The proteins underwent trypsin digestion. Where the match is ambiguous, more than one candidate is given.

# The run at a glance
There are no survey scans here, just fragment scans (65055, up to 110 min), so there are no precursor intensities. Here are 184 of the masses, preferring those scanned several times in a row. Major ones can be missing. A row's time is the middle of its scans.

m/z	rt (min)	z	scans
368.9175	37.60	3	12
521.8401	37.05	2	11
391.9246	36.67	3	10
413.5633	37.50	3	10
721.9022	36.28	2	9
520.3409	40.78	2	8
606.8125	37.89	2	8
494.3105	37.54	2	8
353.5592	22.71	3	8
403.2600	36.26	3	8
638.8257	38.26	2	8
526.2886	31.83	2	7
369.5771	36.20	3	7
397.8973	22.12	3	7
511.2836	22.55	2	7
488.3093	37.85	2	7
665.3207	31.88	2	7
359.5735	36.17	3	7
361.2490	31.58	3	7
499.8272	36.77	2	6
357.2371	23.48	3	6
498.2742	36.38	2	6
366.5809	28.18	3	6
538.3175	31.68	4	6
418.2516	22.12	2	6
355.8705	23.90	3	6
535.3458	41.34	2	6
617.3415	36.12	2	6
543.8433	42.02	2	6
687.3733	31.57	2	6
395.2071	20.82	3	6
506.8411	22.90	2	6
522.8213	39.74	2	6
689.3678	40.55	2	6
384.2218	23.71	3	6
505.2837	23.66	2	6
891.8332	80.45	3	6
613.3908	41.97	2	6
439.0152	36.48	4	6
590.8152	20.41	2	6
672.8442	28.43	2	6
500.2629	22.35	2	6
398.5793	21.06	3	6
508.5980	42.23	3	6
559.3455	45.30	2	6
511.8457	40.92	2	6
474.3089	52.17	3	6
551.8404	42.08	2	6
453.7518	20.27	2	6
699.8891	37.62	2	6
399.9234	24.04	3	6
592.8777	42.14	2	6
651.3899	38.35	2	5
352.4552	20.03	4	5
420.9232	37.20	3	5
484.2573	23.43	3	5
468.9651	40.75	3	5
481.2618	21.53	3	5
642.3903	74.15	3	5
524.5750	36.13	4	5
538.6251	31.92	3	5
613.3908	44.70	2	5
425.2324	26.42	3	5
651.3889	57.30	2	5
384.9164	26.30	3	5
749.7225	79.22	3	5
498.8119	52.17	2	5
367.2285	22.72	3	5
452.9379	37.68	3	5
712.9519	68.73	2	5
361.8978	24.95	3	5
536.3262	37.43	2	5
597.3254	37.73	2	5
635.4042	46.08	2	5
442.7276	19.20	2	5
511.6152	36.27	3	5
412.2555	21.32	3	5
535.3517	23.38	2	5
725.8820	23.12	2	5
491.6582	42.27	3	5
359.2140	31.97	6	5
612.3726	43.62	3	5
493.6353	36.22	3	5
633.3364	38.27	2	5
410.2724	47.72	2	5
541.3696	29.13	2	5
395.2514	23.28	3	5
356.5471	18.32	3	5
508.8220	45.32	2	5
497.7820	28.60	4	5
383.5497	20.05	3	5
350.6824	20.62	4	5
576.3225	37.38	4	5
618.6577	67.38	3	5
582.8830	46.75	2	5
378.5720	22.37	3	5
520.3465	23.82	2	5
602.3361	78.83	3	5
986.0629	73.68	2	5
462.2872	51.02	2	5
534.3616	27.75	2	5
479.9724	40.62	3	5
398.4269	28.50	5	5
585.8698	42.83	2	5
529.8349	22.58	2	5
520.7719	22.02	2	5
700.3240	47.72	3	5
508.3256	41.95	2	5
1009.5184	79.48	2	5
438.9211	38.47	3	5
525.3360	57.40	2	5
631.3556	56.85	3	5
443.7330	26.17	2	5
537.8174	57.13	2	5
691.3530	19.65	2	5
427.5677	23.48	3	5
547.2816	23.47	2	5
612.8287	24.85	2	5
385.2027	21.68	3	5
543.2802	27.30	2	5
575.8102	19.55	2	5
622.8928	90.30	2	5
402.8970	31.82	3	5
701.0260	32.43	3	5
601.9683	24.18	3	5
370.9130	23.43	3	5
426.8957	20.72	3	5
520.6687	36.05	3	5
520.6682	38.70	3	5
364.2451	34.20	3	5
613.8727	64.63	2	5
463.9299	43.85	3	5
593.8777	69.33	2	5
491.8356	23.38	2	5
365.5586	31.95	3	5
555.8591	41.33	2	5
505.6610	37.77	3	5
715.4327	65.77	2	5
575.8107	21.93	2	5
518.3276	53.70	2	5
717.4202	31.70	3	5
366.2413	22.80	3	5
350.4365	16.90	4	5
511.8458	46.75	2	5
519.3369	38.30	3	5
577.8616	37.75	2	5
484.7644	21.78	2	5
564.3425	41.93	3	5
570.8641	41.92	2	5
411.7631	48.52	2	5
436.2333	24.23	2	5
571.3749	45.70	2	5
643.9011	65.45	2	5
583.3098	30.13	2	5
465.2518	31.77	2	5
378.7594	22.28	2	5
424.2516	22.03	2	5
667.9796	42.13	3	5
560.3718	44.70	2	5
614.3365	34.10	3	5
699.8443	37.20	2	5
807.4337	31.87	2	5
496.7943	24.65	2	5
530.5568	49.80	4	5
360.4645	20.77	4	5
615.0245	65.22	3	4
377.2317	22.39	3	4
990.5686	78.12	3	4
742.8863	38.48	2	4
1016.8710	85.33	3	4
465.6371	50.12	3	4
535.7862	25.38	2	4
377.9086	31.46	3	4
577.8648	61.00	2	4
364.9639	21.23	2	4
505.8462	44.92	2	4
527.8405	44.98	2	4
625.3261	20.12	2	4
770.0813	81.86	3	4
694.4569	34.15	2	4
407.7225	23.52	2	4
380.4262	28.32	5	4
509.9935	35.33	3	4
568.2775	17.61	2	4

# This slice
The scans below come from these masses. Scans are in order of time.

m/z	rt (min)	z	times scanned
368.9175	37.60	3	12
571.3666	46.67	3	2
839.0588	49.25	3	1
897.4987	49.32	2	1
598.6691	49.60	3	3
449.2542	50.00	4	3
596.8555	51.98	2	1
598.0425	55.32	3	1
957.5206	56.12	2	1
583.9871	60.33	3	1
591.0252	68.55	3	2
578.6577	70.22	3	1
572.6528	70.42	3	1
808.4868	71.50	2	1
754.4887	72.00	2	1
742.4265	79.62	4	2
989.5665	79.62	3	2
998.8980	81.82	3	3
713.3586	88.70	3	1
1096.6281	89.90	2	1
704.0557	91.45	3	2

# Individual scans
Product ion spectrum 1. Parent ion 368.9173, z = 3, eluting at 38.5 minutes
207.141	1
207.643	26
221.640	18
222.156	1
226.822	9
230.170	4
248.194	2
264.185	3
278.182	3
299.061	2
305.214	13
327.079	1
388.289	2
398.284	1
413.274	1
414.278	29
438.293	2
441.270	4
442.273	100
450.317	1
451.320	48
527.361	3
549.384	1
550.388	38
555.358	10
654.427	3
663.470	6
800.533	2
Proposed peptide: ITRAIVK[TMTpro]
How sure: 0.70
Other candidates: none of these, 0.30
Interpreted peaks: 451.32 -> y1; 550.39 -> y2; 663.47 -> y3; 442.27 -> b4; 221.64 -> b4^2+; 555.36 -> b5; 278.18 -> b5^2+; 654.43 -> b6; 414.28 -> a4; 527.36 -> a5; 305.21 -> tag ion

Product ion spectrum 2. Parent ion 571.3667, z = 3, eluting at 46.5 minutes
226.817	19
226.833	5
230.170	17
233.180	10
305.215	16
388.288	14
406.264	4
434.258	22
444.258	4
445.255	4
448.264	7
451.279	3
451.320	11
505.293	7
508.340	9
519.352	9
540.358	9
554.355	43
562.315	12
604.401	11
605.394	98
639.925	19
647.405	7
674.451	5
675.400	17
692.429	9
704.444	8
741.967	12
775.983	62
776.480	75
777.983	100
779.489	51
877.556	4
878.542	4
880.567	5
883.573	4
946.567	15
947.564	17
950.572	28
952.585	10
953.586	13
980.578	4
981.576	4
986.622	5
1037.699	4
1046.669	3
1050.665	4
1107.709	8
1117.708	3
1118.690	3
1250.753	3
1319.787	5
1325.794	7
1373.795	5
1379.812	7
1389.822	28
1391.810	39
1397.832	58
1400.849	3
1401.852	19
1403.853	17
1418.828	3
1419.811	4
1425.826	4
Proposed peptide: [TMTpro]-EAGLK[TMTpro]PGK[TMTpro]
How sure: 0.99
Interpreted peaks: 451.32 -> y1; 508.34 -> y2; 605.39 -> y3; 1037.70 -> y4; 519.35 -> y4^2+; 604.40 -> y6^2+; 639.93 -> y7^2+; 434.26 -> b1; 505.29 -> b2; 562.32 -> b3; 675.40 -> b4; 1107.71 -> b5; 554.36 -> b5^2+; 406.26 -> a1; 647.41 -> a4; 674.45 -> int. AGLK[TMTpro]; 305.22 -> tag ion

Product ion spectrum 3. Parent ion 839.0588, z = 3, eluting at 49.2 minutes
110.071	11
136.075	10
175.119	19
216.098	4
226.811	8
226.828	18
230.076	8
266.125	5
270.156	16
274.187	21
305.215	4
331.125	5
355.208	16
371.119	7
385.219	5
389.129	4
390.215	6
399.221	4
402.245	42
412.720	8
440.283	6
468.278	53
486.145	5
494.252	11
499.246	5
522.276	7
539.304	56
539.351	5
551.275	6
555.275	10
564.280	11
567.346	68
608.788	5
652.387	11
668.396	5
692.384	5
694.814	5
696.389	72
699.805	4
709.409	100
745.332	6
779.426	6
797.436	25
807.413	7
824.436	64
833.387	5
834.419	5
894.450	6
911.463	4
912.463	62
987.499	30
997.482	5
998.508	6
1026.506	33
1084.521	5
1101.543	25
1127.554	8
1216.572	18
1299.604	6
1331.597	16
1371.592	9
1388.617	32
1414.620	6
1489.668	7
Proposed peptide: [TMTpro]-YVETDNTGDDNYDGLHQVR
How sure: 0.99
Interpreted peaks: 175.12 -> y1; 274.19 -> y2; 402.25 -> y3; 539.30 -> y4; 270.16 -> y4^2+; 652.39 -> y5; 709.41 -> y6; 355.21 -> y6^2+; 824.44 -> y7; 412.72 -> y7^2+; 987.50 -> y8; 494.25 -> y8^2+; 1101.54 -> y9; 551.28 -> y9^2+; 1216.57 -> y10; 608.79 -> y10^2+; 1331.60 -> y11; 1388.62 -> y12; 694.81 -> y12^2+; 1489.67 -> y13; 745.33 -> y13^2+; 468.28 -> b1; 567.35 -> b2; 696.39 -> b3; 797.44 -> b4; 912.46 -> b5; 1026.51 -> b6; 1127.55 -> b7; 1299.60 -> b9; 1414.62 -> b10; 385.22 -> y3-NH3; 522.28 -> y4-NH3; 692.38 -> y6-NH3; 807.41 -> y7-NH3; 1084.52 -> y9-NH3; 1371.59 -> y12-NH3; 779.43 -> b4-H2O; 894.45 -> b5-H2O; 440.28 -> a1; 539.35 -> a2; 668.40 -> a3; 998.51 -> a6; 833.39 -> p-NH3^3+; 216.10 -> int. NT; 230.08 -> int. DN; 266.13 -> int. HQ; 331.13 -> int. TDN; 389.13 -> int. TGDD; 110.07 -> immonium H; 136.08 -> immonium Y; 305.22 -> tag ion

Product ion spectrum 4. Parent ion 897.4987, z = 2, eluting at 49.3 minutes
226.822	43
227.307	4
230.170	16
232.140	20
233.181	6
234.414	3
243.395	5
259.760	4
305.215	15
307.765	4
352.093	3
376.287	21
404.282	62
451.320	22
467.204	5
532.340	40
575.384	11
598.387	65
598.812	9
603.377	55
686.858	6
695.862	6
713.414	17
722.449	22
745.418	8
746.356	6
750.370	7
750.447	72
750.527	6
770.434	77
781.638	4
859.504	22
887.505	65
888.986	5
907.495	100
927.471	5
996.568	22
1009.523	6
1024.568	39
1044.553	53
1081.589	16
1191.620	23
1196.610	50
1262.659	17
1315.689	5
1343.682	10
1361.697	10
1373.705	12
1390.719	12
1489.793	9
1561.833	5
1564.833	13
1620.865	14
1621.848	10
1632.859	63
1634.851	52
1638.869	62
Proposed peptide: [TMTpro]-VQAFHHGDFK[TMTpro]
How sure: 0.99
Interpreted peaks: 451.32 -> y1; 598.39 -> y2; 713.41 -> y3; 770.43 -> y4; 907.50 -> y5; 1044.55 -> y6; 1191.62 -> y7; 1262.66 -> y8; 1390.72 -> y9; 695.86 -> y9^2+; 404.28 -> b1; 532.34 -> b2; 603.38 -> b3; 750.45 -> b4; 887.51 -> b5; 1024.57 -> b6; 1081.59 -> b7; 1196.61 -> b8; 598.81 -> b8^2+; 1343.68 -> b9; 686.86 -> y9-H2O^2+; 376.29 -> a1; 575.38 -> a3; 722.45 -> a4; 859.50 -> a5; 996.57 -> a6; 1315.69 -> a9; 888.99 -> p-NH3^2+; 305.22 -> tag ion

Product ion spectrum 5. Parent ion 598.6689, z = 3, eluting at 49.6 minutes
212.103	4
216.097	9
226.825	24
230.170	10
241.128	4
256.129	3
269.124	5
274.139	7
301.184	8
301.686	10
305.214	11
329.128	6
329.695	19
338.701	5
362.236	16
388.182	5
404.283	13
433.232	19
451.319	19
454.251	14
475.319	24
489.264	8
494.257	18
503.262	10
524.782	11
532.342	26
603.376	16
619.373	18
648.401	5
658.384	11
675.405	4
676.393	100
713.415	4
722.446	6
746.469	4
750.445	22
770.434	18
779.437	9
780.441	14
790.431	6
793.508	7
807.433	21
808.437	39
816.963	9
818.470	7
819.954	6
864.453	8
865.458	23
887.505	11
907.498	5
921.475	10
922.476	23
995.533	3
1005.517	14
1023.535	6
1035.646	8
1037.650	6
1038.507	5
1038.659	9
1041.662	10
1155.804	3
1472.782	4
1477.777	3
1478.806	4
Same neutral mass as scan 4, in a different charge state and at about the same time. Recurring here: that scan's b2, b3, b4, b5, y1, y3, y4 and y5.
Proposed peptide: [TMTpro]-VQAFHHGDFK[TMTpro]
How sure: 0.99
Interpreted peaks: 451.32 -> y1; 713.42 -> y3; 770.43 -> y4; 907.50 -> y5; 454.25 -> y5^2+; 404.28 -> b1; 532.34 -> b2; 603.38 -> b3; 750.45 -> b4; 887.51 -> b5; 722.45 -> a4; 305.21 -> tag ion

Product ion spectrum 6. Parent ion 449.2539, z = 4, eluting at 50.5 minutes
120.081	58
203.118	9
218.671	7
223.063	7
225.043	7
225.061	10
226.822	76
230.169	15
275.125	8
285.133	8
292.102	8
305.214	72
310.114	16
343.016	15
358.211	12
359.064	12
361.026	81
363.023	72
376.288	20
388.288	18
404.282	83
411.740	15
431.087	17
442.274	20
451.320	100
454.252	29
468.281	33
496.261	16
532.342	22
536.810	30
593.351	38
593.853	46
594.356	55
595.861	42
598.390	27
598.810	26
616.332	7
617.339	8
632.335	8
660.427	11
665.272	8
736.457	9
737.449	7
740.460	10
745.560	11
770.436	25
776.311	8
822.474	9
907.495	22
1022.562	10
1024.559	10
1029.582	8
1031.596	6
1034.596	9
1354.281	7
The same neutral mass as scan 5, at another charge. The peaks in common include scan 5's b1, b2, y1, y4, y5 and y5^2+.
Proposed peptide: [TMTpro]-VQAFHHGDFK[TMTpro]
How sure: 0.99
Interpreted peaks: 451.32 -> y1; 598.39 -> y2; 770.44 -> y4; 907.50 -> y5; 454.25 -> y5^2+; 404.28 -> b1; 532.34 -> b2; 1024.56 -> b6; 598.81 -> b8^2+; 376.29 -> a1; 310.11 -> int. HGD; 120.08 -> immonium F; 305.21 -> tag ion

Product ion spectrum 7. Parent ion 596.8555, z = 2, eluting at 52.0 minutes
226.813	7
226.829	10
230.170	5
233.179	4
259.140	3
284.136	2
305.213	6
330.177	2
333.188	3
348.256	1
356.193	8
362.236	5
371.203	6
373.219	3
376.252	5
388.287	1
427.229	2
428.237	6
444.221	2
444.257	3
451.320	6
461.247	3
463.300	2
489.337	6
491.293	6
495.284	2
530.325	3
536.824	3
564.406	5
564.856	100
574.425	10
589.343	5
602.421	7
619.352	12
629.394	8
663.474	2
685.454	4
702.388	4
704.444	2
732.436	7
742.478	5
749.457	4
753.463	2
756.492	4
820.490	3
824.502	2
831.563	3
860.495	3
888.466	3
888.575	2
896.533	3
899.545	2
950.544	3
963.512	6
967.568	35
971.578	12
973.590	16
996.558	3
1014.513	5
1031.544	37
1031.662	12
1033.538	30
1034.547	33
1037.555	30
Proposed peptide: [TMTpro]-ALIM[Oxidation]APTR
How sure: 0.90
Interpreted peaks: 373.22 -> y3; 444.26 -> y4; 376.25 -> b1; 489.34 -> b2; 602.42 -> b3; 749.46 -> b4; 820.49 -> b5; 259.14 -> y2-NH3; 356.19 -> y3-NH3; 427.23 -> y4-NH3; 753.46 -> y7-CH4SO; 685.45 -> b4-CH4SO; 756.49 -> b5-CH4SO; 348.26 -> a1; 574.43 -> a3; 564.86 -> p-CH4SO^2+; 305.21 -> tag ion
Probable co-eluting peptide: [TMTpro]-WQIQGTR/2 at m/z 596.84, with 333.19 -> y3; 461.25 -> y4; 619.35 -> b2; 702.39 -> y6; 732.44 -> b3; 860.50 -> b4

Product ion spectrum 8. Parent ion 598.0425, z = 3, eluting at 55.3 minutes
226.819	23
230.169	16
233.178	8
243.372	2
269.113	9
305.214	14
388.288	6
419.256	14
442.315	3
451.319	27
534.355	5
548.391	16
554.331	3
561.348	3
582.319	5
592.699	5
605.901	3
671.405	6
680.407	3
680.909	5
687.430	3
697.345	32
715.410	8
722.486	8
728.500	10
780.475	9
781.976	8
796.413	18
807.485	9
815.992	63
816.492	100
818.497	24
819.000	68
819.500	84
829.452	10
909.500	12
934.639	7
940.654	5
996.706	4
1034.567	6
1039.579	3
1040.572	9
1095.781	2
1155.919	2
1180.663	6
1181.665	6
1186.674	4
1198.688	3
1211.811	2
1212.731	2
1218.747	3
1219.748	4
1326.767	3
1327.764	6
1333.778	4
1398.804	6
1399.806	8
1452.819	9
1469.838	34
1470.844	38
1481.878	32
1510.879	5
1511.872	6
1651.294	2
Proposed peptide: [TMTpro]-NYDVIK[TMTpro]K[TMTpro]
How sure: 0.99
Interpreted peaks: 451.32 -> y1; 442.32 -> y2^2+; 996.71 -> y3; 1095.78 -> y4; 548.39 -> y4^2+; 605.90 -> y5^2+; 687.43 -> y6^2+; 419.26 -> b1; 582.32 -> b2; 697.35 -> b3; 796.41 -> b4; 909.50 -> b5; 671.41 -> b6^2+; 554.33 -> a2; 305.21 -> tag ion

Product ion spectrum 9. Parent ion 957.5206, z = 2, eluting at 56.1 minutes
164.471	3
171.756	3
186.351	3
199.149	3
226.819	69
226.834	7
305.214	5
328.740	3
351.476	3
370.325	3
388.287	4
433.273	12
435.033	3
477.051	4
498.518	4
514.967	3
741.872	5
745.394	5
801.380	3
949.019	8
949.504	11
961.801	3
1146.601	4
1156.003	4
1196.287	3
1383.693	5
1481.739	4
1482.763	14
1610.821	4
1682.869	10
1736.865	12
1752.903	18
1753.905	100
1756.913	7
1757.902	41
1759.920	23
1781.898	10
Proposed peptide: unidentified

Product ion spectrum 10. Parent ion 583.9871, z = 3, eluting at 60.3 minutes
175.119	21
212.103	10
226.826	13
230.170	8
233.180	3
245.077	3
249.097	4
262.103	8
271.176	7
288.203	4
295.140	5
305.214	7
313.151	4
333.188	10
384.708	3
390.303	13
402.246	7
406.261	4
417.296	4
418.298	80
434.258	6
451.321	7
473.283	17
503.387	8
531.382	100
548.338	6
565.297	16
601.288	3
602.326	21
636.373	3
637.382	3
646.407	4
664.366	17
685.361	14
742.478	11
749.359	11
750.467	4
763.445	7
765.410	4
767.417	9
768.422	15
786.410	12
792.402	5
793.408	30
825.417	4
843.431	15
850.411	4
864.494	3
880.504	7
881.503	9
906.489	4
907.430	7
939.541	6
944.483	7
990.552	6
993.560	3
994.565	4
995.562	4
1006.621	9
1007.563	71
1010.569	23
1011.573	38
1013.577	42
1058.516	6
Proposed peptide: [TMTpro]-LIPNTGTM[Oxidation]EANLR
How sure: 0.99
Interpreted peaks: 175.12 -> y1; 288.20 -> y2; 402.25 -> y3; 473.28 -> y4; 602.33 -> y5; 749.36 -> y6; 850.41 -> y7; 907.43 -> y8; 418.30 -> b1; 531.38 -> b2; 742.48 -> b4; 271.18 -> y2-NH3; 685.36 -> y6-CH4SO; 786.41 -> y7-CH4SO; 843.43 -> y8-CH4SO; 944.48 -> y9-CH4SO; 1058.52 -> y10-CH4SO; 601.29 -> y11-H2O^2+; 390.30 -> a1; 503.39 -> a2; 295.14 -> int. PNT-H2O; 313.15 -> int. PNT; 305.21 -> tag ion
Probable co-eluting peptide: [TMTpro]-TAAYGLLR/2 at m/z 584.85, with 548.34 -> b3; 763.45 -> y7; 768.42 -> b5; 881.50 -> b6

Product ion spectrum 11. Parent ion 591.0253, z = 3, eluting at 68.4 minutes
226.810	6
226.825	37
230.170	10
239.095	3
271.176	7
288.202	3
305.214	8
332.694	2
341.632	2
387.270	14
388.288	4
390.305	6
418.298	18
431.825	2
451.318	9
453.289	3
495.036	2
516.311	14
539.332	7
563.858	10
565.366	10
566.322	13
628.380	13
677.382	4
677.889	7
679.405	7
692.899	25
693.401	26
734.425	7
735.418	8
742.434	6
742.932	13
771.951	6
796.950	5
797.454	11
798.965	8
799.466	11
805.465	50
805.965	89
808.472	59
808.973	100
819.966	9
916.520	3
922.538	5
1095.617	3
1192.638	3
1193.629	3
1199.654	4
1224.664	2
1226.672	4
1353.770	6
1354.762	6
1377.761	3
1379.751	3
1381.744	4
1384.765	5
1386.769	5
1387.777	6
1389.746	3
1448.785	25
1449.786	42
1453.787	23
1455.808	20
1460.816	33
Proposed peptide: [TMTpro]-LFEK[TMTpro]EEVLR
How sure: 0.99
Interpreted peaks: 288.20 -> y2; 387.27 -> y3; 516.31 -> y4; 539.33 -> y6^2+; 1353.77 -> y8; 677.38 -> y8^2+; 418.30 -> b1; 565.37 -> b2; 563.86 -> b4^2+; 628.38 -> b5^2+; 692.90 -> b6^2+; 742.43 -> b7^2+; 271.18 -> y2-NH3; 390.31 -> a1; 305.21 -> tag ion; 693.40 -> b6^2+ M+1; 1354.76 -> y8 M+1

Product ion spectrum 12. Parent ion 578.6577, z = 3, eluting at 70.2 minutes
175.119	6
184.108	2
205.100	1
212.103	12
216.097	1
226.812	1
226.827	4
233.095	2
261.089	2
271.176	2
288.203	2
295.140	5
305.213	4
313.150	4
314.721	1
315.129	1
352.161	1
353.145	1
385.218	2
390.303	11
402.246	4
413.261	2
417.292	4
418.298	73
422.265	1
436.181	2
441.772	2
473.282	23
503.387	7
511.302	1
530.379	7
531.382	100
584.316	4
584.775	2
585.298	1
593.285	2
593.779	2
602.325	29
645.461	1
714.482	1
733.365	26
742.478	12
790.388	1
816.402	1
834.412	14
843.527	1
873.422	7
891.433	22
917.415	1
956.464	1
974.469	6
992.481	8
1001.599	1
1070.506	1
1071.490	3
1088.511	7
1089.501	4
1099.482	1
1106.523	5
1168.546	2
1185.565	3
Against scan 10, the neutral mass is about 15.99 Da lighter. Recurring here: that scan's b1, b2, b4, y1, y2, y3, y4 and y5. Moved by the same mass: scan 10's y6 to 733.37, y7 to 834.41, y8 to 891.43.
Proposed peptide: [TMTpro]-LIPNTGTMEANLR
How sure: 0.99
Interpreted peaks: 175.12 -> y1; 288.20 -> y2; 402.25 -> y3; 473.28 -> y4; 602.33 -> y5; 733.37 -> y6; 834.41 -> y7; 891.43 -> y8; 992.48 -> y9; 1106.52 -> y10; 418.30 -> b1; 531.38 -> b2; 742.48 -> b4; 843.53 -> b5; 1001.60 -> b7; 271.18 -> y2-NH3; 385.22 -> y3-NH3; 584.32 -> y5-H2O; 585.30 -> y5-NH3; 816.40 -> y7-H2O; 873.42 -> y8-H2O; 974.47 -> y9-H2O; 1088.51 -> y10-H2O; 1089.50 -> y10-NH3; 1185.57 -> y11-H2O; 593.29 -> y11-H2O^2+; 593.78 -> y11-NH3^2+; 390.30 -> a1; 503.39 -> a2; 714.48 -> a4; 184.11 -> int. PN-CO; 205.10 -> int. TM-CO; 212.10 -> int. PN; 216.10 -> int. NT; 233.10 -> int. TM; 261.09 -> int. ME; 295.14 -> int. PNT-H2O; 313.15 -> int. PNT; 315.13 -> int. EAN; 305.21 -> tag ion

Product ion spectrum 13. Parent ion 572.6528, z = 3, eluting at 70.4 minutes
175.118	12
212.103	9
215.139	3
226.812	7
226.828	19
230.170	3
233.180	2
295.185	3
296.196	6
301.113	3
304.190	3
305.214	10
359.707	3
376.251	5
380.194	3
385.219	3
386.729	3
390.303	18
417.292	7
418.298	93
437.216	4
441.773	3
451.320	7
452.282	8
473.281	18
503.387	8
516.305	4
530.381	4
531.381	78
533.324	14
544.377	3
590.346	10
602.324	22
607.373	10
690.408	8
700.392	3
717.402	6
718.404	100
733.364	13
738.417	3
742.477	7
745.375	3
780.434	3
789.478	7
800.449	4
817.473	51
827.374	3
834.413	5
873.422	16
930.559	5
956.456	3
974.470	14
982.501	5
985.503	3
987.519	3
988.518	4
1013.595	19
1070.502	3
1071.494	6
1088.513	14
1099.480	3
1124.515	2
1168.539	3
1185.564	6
Against scan 12, this peptide measures about 18.01 Da lighter. The peaks in common include that scan's b1, b2, b4, y1, y4, y5, y6 and y7. Shifted by that mass: scan 12's y9 to 974.47, y10 to 1088.51.
Proposed peptide: [TMTpro]-LIPNT[Dehydrated]GTMEANLR
How sure: 0.60
Other candidates: [TMTpro]-LIPNTGT[Dehydrated]MEANLR, 0.10; none of these, 0.30
Too few site-determining ions to place the modification firmly.
Interpreted peaks under the best match: 175.12 -> y1; 473.28 -> y4; 602.32 -> y5; 733.36 -> y6; 834.41 -> y7; 974.47 -> y9; 1088.51 -> y10; 1185.56 -> y11; 418.30 -> b1; 531.38 -> b2; 742.48 -> b4; 385.22 -> y3-NH3; 873.42 -> y8-H2O; 437.22 -> y8-H2O^2+; 956.46 -> y9-H2O; 1070.50 -> y10-H2O; 1071.49 -> y10-NH3; 1168.54 -> y11-NH3; 390.30 -> a1; 503.39 -> a2; 212.10 -> int. PN; 305.21 -> tag ion

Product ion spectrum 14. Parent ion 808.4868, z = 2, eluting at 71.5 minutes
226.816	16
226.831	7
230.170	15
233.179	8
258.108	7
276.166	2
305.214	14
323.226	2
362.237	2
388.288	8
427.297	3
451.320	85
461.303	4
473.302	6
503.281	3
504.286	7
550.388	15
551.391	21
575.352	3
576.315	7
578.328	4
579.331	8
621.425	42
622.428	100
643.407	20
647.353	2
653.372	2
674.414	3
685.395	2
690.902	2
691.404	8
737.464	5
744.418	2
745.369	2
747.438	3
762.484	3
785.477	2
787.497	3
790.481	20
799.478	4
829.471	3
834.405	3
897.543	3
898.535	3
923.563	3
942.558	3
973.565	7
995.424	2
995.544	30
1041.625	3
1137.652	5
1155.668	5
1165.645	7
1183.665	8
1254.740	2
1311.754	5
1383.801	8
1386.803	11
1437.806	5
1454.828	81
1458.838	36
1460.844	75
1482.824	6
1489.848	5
Proposed peptide: [TMTpro]-GVNVLADAVK[TMTpro] with a sodium ion in place of a proton (+21.982 Da); the site is not settled
How sure: 0.90
Interpreted peaks: 451.32 -> y1; 550.39 -> y2; 621.43 -> y3; 829.47 -> y5; 942.56 -> y6; 1041.63 -> y7; 1155.67 -> y8; 578.33 -> y8^2+; 1254.74 -> y9; 362.24 -> b1; 461.30 -> b2; 575.35 -> b3; 674.41 -> b4; 787.50 -> b5; 995.54 -> b7; 1165.65 -> b9; 1137.65 -> y8-H2O; 799.48 -> p-H2O^2+; 305.21 -> tag ion

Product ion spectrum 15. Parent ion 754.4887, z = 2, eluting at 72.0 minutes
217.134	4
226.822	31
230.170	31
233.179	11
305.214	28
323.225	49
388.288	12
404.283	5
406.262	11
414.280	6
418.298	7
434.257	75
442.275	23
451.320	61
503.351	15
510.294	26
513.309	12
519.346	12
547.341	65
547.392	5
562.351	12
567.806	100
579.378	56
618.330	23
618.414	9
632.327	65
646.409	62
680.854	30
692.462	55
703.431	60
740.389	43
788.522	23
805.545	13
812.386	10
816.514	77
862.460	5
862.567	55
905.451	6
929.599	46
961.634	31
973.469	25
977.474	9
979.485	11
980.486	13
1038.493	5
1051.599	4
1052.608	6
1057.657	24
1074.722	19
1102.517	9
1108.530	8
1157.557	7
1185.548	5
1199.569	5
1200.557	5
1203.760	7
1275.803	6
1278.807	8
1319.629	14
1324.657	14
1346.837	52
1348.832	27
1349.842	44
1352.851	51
Proposed peptide: [TMTpro]-EIVGIIQK[TMTpro]
How sure: 0.99
Interpreted peaks: 451.32 -> y1; 579.38 -> y2; 692.46 -> y3; 805.55 -> y4; 862.57 -> y5; 961.63 -> y6; 1074.72 -> y7; 434.26 -> b1; 547.34 -> b2; 646.41 -> b3; 703.43 -> b4; 816.51 -> b5; 929.60 -> b6; 1057.66 -> b7; 562.35 -> y2-NH3; 788.52 -> y4-NH3; 406.26 -> a1; 519.35 -> a2; 618.41 -> a3; 305.21 -> tag ion

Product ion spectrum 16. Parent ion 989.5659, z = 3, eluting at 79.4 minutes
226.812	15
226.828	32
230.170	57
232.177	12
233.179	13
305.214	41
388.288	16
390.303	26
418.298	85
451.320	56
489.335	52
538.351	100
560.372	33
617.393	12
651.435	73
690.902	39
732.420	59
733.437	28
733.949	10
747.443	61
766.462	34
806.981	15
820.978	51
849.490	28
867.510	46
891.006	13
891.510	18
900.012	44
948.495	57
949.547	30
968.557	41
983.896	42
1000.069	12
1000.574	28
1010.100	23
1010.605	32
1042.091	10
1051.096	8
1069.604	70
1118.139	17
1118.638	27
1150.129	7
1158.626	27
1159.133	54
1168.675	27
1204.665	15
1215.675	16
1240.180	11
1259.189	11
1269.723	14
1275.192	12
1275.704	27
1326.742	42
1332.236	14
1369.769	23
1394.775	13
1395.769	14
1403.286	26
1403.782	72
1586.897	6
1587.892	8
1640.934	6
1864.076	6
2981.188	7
Proposed peptide: [TMTpro]-LAAGDTDK[TMTpro]LFGTVTTTDISK[TMTpro]
How sure: 0.99
Interpreted peaks: 451.32 -> y1; 538.35 -> y2; 651.44 -> y3; 766.46 -> y4; 867.51 -> y5; 968.56 -> y6; 1069.60 -> y7; 1168.68 -> y8; 1269.72 -> y9; 1326.74 -> y10; 1586.90 -> y12; 1010.10 -> y13^2+; 1118.14 -> y15^2+; 1275.19 -> y19^2+; 418.30 -> b1; 489.34 -> b2; 560.37 -> b3; 617.39 -> b4; 732.42 -> b5; 948.50 -> b7; 690.90 -> b8^2+; 747.44 -> b9^2+; 820.98 -> b10^2+; 849.49 -> b11^2+; 900.01 -> b12^2+; 949.55 -> b13^2+; 1000.07 -> b14^2+; 1158.63 -> b17^2+; 891.01 -> b12-H2O^2+; 390.30 -> a1; 983.90 -> p-NH3^3+; 305.21 -> tag ion; 891.51 -> b12-H2O^2+ M+1; 1010.61 -> y13^2+ M+1; 1118.64 -> y15^2+ M+1; 1159.13 -> b17^2+ M+1; 1275.70 -> y19^2+ M+1; 1587.89 -> y12 M+1

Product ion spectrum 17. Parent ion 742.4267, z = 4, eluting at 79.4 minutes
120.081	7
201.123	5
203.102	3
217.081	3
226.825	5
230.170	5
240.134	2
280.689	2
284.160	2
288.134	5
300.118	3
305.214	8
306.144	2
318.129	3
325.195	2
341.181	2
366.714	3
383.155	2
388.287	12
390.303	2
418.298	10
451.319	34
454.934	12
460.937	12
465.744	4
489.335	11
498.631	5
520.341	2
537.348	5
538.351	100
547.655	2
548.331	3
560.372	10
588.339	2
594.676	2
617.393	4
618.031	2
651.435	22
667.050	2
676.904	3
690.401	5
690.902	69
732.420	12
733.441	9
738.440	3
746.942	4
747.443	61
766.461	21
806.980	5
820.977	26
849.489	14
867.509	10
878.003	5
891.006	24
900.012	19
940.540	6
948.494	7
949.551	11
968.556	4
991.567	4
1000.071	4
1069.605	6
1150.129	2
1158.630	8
Same neutral mass as scan 16, in a different charge state and at about the same time. Shared peaks include that scan's b17^2+, y1, y2, y3, y4, y5, y6 and y7.
Proposed peptide: [TMTpro]-LAAGDTDK[TMTpro]LFGTVTTTDISK[TMTpro]
How sure: 0.99
Interpreted peaks: 451.32 -> y1; 538.35 -> y2; 651.44 -> y3; 766.46 -> y4; 867.51 -> y5; 968.56 -> y6; 1069.61 -> y7; 418.30 -> b1; 489.34 -> b2; 560.37 -> b3; 617.39 -> b4; 732.42 -> b5; 948.49 -> b7; 690.90 -> b8^2+; 747.44 -> b9^2+; 820.98 -> b10^2+; 849.49 -> b11^2+; 900.01 -> b12^2+; 949.55 -> b13^2+; 1000.07 -> b14^2+; 1158.63 -> b17^2+; 520.34 -> y2-H2O; 738.44 -> b9-H2O^2+; 891.01 -> b12-H2O^2+; 940.54 -> b13-H2O^2+; 390.30 -> a1; 201.12 -> int. TV; 203.10 -> int. TT; 217.08 -> int. DT; 288.13 -> int. FGT-H2O; 300.12 -> int. TTD-H2O; 306.14 -> int. FGT; 318.13 -> int. TTD; 120.08 -> immonium F; 305.21 -> tag ion

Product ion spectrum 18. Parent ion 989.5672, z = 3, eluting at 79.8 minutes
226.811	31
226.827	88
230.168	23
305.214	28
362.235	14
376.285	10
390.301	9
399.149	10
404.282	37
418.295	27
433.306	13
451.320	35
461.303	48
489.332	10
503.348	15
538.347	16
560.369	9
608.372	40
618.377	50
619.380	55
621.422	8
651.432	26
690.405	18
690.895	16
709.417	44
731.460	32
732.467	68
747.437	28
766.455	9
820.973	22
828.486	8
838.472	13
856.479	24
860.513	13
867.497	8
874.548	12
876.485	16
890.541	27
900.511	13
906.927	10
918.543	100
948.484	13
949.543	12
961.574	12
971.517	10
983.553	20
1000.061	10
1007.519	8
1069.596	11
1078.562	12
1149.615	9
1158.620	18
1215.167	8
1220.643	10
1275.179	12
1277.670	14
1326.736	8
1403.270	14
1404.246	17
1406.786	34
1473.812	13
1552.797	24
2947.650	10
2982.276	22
Same neutral mass as scan 17, in a different charge state and at about the same time. Recurring here: that scan's b14^2+, b17^2+, y1, y2, y3, y4, y5 and y7.
Proposed peptide: [TMTpro]-LAAGDTDK[TMTpro]LFGTVTTTDISK[TMTpro]
How sure: 0.99
Interpreted peaks: 451.32 -> y1; 538.35 -> y2; 651.43 -> y3; 766.46 -> y4; 867.50 -> y5; 1069.60 -> y7; 1326.74 -> y10; 1473.81 -> y11; 1275.18 -> y19^2+; 418.30 -> b1; 489.33 -> b2; 560.37 -> b3; 948.48 -> b7; 690.90 -> b8^2+; 747.44 -> b9^2+; 820.97 -> b10^2+; 949.54 -> b13^2+; 1000.06 -> b14^2+; 1158.62 -> b17^2+; 1215.17 -> b18^2+; 433.31 -> y1-H2O; 1149.62 -> b17-H2O^2+; 390.30 -> a1; 983.55 -> p-H2O^3+; 305.21 -> tag ion

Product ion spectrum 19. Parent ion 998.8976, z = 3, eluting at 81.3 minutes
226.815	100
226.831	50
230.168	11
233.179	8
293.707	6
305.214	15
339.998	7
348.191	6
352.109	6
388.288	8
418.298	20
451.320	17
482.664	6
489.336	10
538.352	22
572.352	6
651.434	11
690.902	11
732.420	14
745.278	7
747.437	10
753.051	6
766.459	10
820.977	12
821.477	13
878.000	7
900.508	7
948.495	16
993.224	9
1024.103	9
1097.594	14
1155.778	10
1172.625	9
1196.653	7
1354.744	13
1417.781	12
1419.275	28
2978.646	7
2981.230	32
Proposed peptide: [TMTpro]-LAAGDTDK[TMTpro]LFGTVT[Formyl]TTDISK[TMTpro]
How sure: 0.30
Other candidates: [TMTpro]-LAAGDTDK[TMTpro]LFGTVTTT[Formyl]DISK[TMTpro], 0.30; [TMTpro]-LAAGDTDK[TMTpro]LFGTVTT[Formyl]TDISK[TMTpro], 0.30
Too few site-determining ions to place the modification firmly.
Interpreted peaks under the best match: 451.32 -> y1; 538.35 -> y2; 651.43 -> y3; 766.46 -> y4; 1097.59 -> y7; 1196.65 -> y8; 1354.74 -> y10; 1024.10 -> y13^2+; 418.30 -> b1; 489.34 -> b2; 732.42 -> b5; 948.50 -> b7; 690.90 -> b8^2+; 747.44 -> b9^2+; 820.98 -> b10^2+; 1172.63 -> b17^2+; 993.22 -> p-NH3^3+; 305.21 -> tag ion; 821.48 -> b10^2+ M+1

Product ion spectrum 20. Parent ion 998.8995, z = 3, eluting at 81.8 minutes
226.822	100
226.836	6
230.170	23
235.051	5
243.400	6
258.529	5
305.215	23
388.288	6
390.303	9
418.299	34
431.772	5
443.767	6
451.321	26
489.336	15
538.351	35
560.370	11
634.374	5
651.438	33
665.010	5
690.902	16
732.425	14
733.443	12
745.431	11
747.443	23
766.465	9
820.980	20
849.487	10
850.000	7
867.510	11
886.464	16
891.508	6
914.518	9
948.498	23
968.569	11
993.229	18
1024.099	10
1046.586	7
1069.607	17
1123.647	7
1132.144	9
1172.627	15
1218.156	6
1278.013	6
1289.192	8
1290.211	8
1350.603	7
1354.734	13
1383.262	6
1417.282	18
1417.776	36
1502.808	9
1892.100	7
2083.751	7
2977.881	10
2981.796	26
Compared with scan 18, the neutral mass is about 28.00 Da heavier. The peaks in common include scan 18's b9^2+, b10^2+, y1, y2, y3, y4, y5 and y7. Shifted by that mass, divided by the ion's charge: that scan's b17^2+ to 1172.63, y10 to 1354.73, y19^2+ to 1289.19.
Proposed peptide: [TMTpro]-LAAGDTDK[TMTpro]LFGT[Formyl]VTTTDISK[TMTpro]
How sure: 0.85
Other candidates: none of these, 0.15
Interpreted peaks: 451.32 -> y1; 538.35 -> y2; 651.44 -> y3; 766.47 -> y4; 867.51 -> y5; 968.57 -> y6; 1069.61 -> y7; 1354.73 -> y10; 1024.10 -> y13^2+; 1132.14 -> y15^2+; 1218.16 -> y17^2+; 1289.19 -> y19^2+; 418.30 -> b1; 489.34 -> b2; 560.37 -> b3; 732.43 -> b5; 948.50 -> b7; 690.90 -> b8^2+; 747.44 -> b9^2+; 820.98 -> b10^2+; 849.49 -> b11^2+; 1172.63 -> b17^2+; 390.30 -> a1; 993.23 -> p-NH3^3+; 305.22 -> tag ion

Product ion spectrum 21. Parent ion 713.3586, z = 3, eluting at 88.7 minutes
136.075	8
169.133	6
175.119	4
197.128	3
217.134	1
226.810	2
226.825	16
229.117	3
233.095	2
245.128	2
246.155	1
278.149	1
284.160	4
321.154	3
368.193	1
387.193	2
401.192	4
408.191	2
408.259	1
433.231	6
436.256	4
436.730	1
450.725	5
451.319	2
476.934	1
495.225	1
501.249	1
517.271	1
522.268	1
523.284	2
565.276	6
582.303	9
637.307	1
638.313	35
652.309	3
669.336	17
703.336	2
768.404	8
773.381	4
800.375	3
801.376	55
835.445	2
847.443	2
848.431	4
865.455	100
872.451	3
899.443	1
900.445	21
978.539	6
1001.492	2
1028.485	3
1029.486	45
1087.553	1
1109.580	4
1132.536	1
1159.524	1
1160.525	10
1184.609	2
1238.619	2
Proposed peptide: [TMTpro]-MSDYVEMIPVSPFYR
How sure: 0.99
Interpreted peaks: 175.12 -> y1; 582.30 -> y4; 669.34 -> y5; 768.40 -> y6; 865.46 -> y7; 433.23 -> y7^2+; 978.54 -> y8; 1109.58 -> y9; 1238.62 -> y10; 436.26 -> b1; 523.28 -> b2; 638.31 -> b3; 801.38 -> b4; 900.45 -> b5; 1029.49 -> b6; 1160.53 -> b7; 321.15 -> y2-NH3; 565.28 -> y4-NH3; 652.31 -> y5-NH3; 847.44 -> y7-H2O; 848.43 -> y7-NH3; 408.26 -> a1; 773.38 -> a4; 872.45 -> a5; 1001.49 -> a6; 1132.54 -> a7; 169.13 -> int. PV-CO; 197.13 -> int. PV; 217.13 -> int. PF-CO; 229.12 -> int. VE; 245.13 -> int. PF; 284.16 -> int. PVS; 408.19 -> int. PFY; 495.23 -> int. SPFY; 136.08 -> immonium Y

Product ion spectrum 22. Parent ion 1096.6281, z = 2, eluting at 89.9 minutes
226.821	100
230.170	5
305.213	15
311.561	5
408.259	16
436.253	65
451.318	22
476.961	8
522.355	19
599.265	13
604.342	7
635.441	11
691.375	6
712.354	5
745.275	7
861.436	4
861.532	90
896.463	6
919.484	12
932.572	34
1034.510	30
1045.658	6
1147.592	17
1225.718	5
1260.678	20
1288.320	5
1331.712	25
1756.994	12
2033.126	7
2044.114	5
Proposed peptide: [TMTpro]-MPASLDDLLAPELAK[TMTpro]
How sure: 0.99
Interpreted peaks: 451.32 -> y1; 522.36 -> y2; 635.44 -> y3; 861.53 -> y5; 932.57 -> y6; 1045.66 -> y7; 1756.99 -> y14; 436.25 -> b1; 604.34 -> b3; 691.38 -> b4; 919.48 -> b6; 1034.51 -> b7; 1147.59 -> b8; 1260.68 -> b9; 1331.71 -> b10; 408.26 -> a1; 599.27 -> int. PASLDD; 305.21 -> tag ion

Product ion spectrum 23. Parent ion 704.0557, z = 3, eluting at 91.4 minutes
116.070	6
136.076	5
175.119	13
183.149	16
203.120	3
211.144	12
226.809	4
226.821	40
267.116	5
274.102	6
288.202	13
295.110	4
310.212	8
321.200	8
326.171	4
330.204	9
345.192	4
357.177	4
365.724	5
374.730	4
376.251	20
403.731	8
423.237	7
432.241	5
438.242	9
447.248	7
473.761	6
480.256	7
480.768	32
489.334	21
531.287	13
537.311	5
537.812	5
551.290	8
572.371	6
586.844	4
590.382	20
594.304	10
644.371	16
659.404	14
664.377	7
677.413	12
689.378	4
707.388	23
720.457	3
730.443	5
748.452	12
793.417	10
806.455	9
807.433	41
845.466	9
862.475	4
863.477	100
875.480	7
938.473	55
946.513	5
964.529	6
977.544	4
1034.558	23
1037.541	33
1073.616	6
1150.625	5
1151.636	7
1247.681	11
Proposed peptide: [TMTpro]-ALTSADPLVMYLNEIR
How sure: 0.99
Interpreted peaks: 175.12 -> y1; 288.20 -> y2; 531.29 -> y4; 644.37 -> y5; 807.43 -> y6; 938.47 -> y7; 1037.54 -> y8; 1150.63 -> y9; 1247.68 -> y10; 376.25 -> b1; 489.33 -> b2; 590.38 -> b3; 677.41 -> b4; 748.45 -> b5; 863.48 -> b6; 1073.62 -> b8; 572.37 -> b3-H2O; 659.40 -> b4-H2O; 730.44 -> b5-H2O; 845.47 -> b6-H2O; 720.46 -> a5; 183.15 -> int. PL-CO; 211.14 -> int. PL; 267.12 -> int. MY-CO; 274.10 -> int. SAD; 295.11 -> int. MY; 310.21 -> int. PLV; 326.17 -> int. DPL; 357.18 -> int. LNE; 136.08 -> immonium Y; 1151.64 -> y9 M+1

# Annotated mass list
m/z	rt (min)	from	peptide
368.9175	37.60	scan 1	ITRAIVK[TMTpro] (uncertain)
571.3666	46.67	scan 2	[TMTpro]-EAGLK[TMTpro]PGK[TMTpro]
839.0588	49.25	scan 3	[TMTpro]-YVETDNTGDDNYDGLHQVR
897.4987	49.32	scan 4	[TMTpro]-VQAFHHGDFK[TMTpro]
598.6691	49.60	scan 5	[TMTpro]-VQAFHHGDFK[TMTpro]
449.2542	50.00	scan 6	[TMTpro]-VQAFHHGDFK[TMTpro]
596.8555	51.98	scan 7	[TMTpro]-ALIM[Oxidation]APTR
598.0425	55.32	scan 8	[TMTpro]-NYDVIK[TMTpro]K[TMTpro]
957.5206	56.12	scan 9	not assigned
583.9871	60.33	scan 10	[TMTpro]-LIPNTGTM[Oxidation]EANLR
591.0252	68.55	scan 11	[TMTpro]-LFEK[TMTpro]EEVLR
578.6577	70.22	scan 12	[TMTpro]-LIPNTGTMEANLR
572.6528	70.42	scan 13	[TMTpro]-LIPNT[Dehydrated]GTMEANLR (uncertain)
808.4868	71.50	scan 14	[TMTpro]-GVNVLADAVK[TMTpro], carrying a sodium ion in place of a proton (+21.982 Da) at an undetermined site
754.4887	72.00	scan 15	[TMTpro]-EIVGIIQK[TMTpro]
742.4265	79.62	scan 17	[TMTpro]-LAAGDTDK[TMTpro]LFGTVTTTDISK[TMTpro]
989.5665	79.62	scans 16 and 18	[TMTpro]-LAAGDTDK[TMTpro]LFGTVTTTDISK[TMTpro]
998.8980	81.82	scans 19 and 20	[TMTpro]-LAAGDTDK[TMTpro]LFGT[Formyl]VTTTDISK[TMTpro]
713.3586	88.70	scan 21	[TMTpro]-MSDYVEMIPVSPFYR
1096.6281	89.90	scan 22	[TMTpro]-MPASLDDLLAPELAK[TMTpro]
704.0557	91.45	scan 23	[TMTpro]-ALTSADPLVMYLNEIR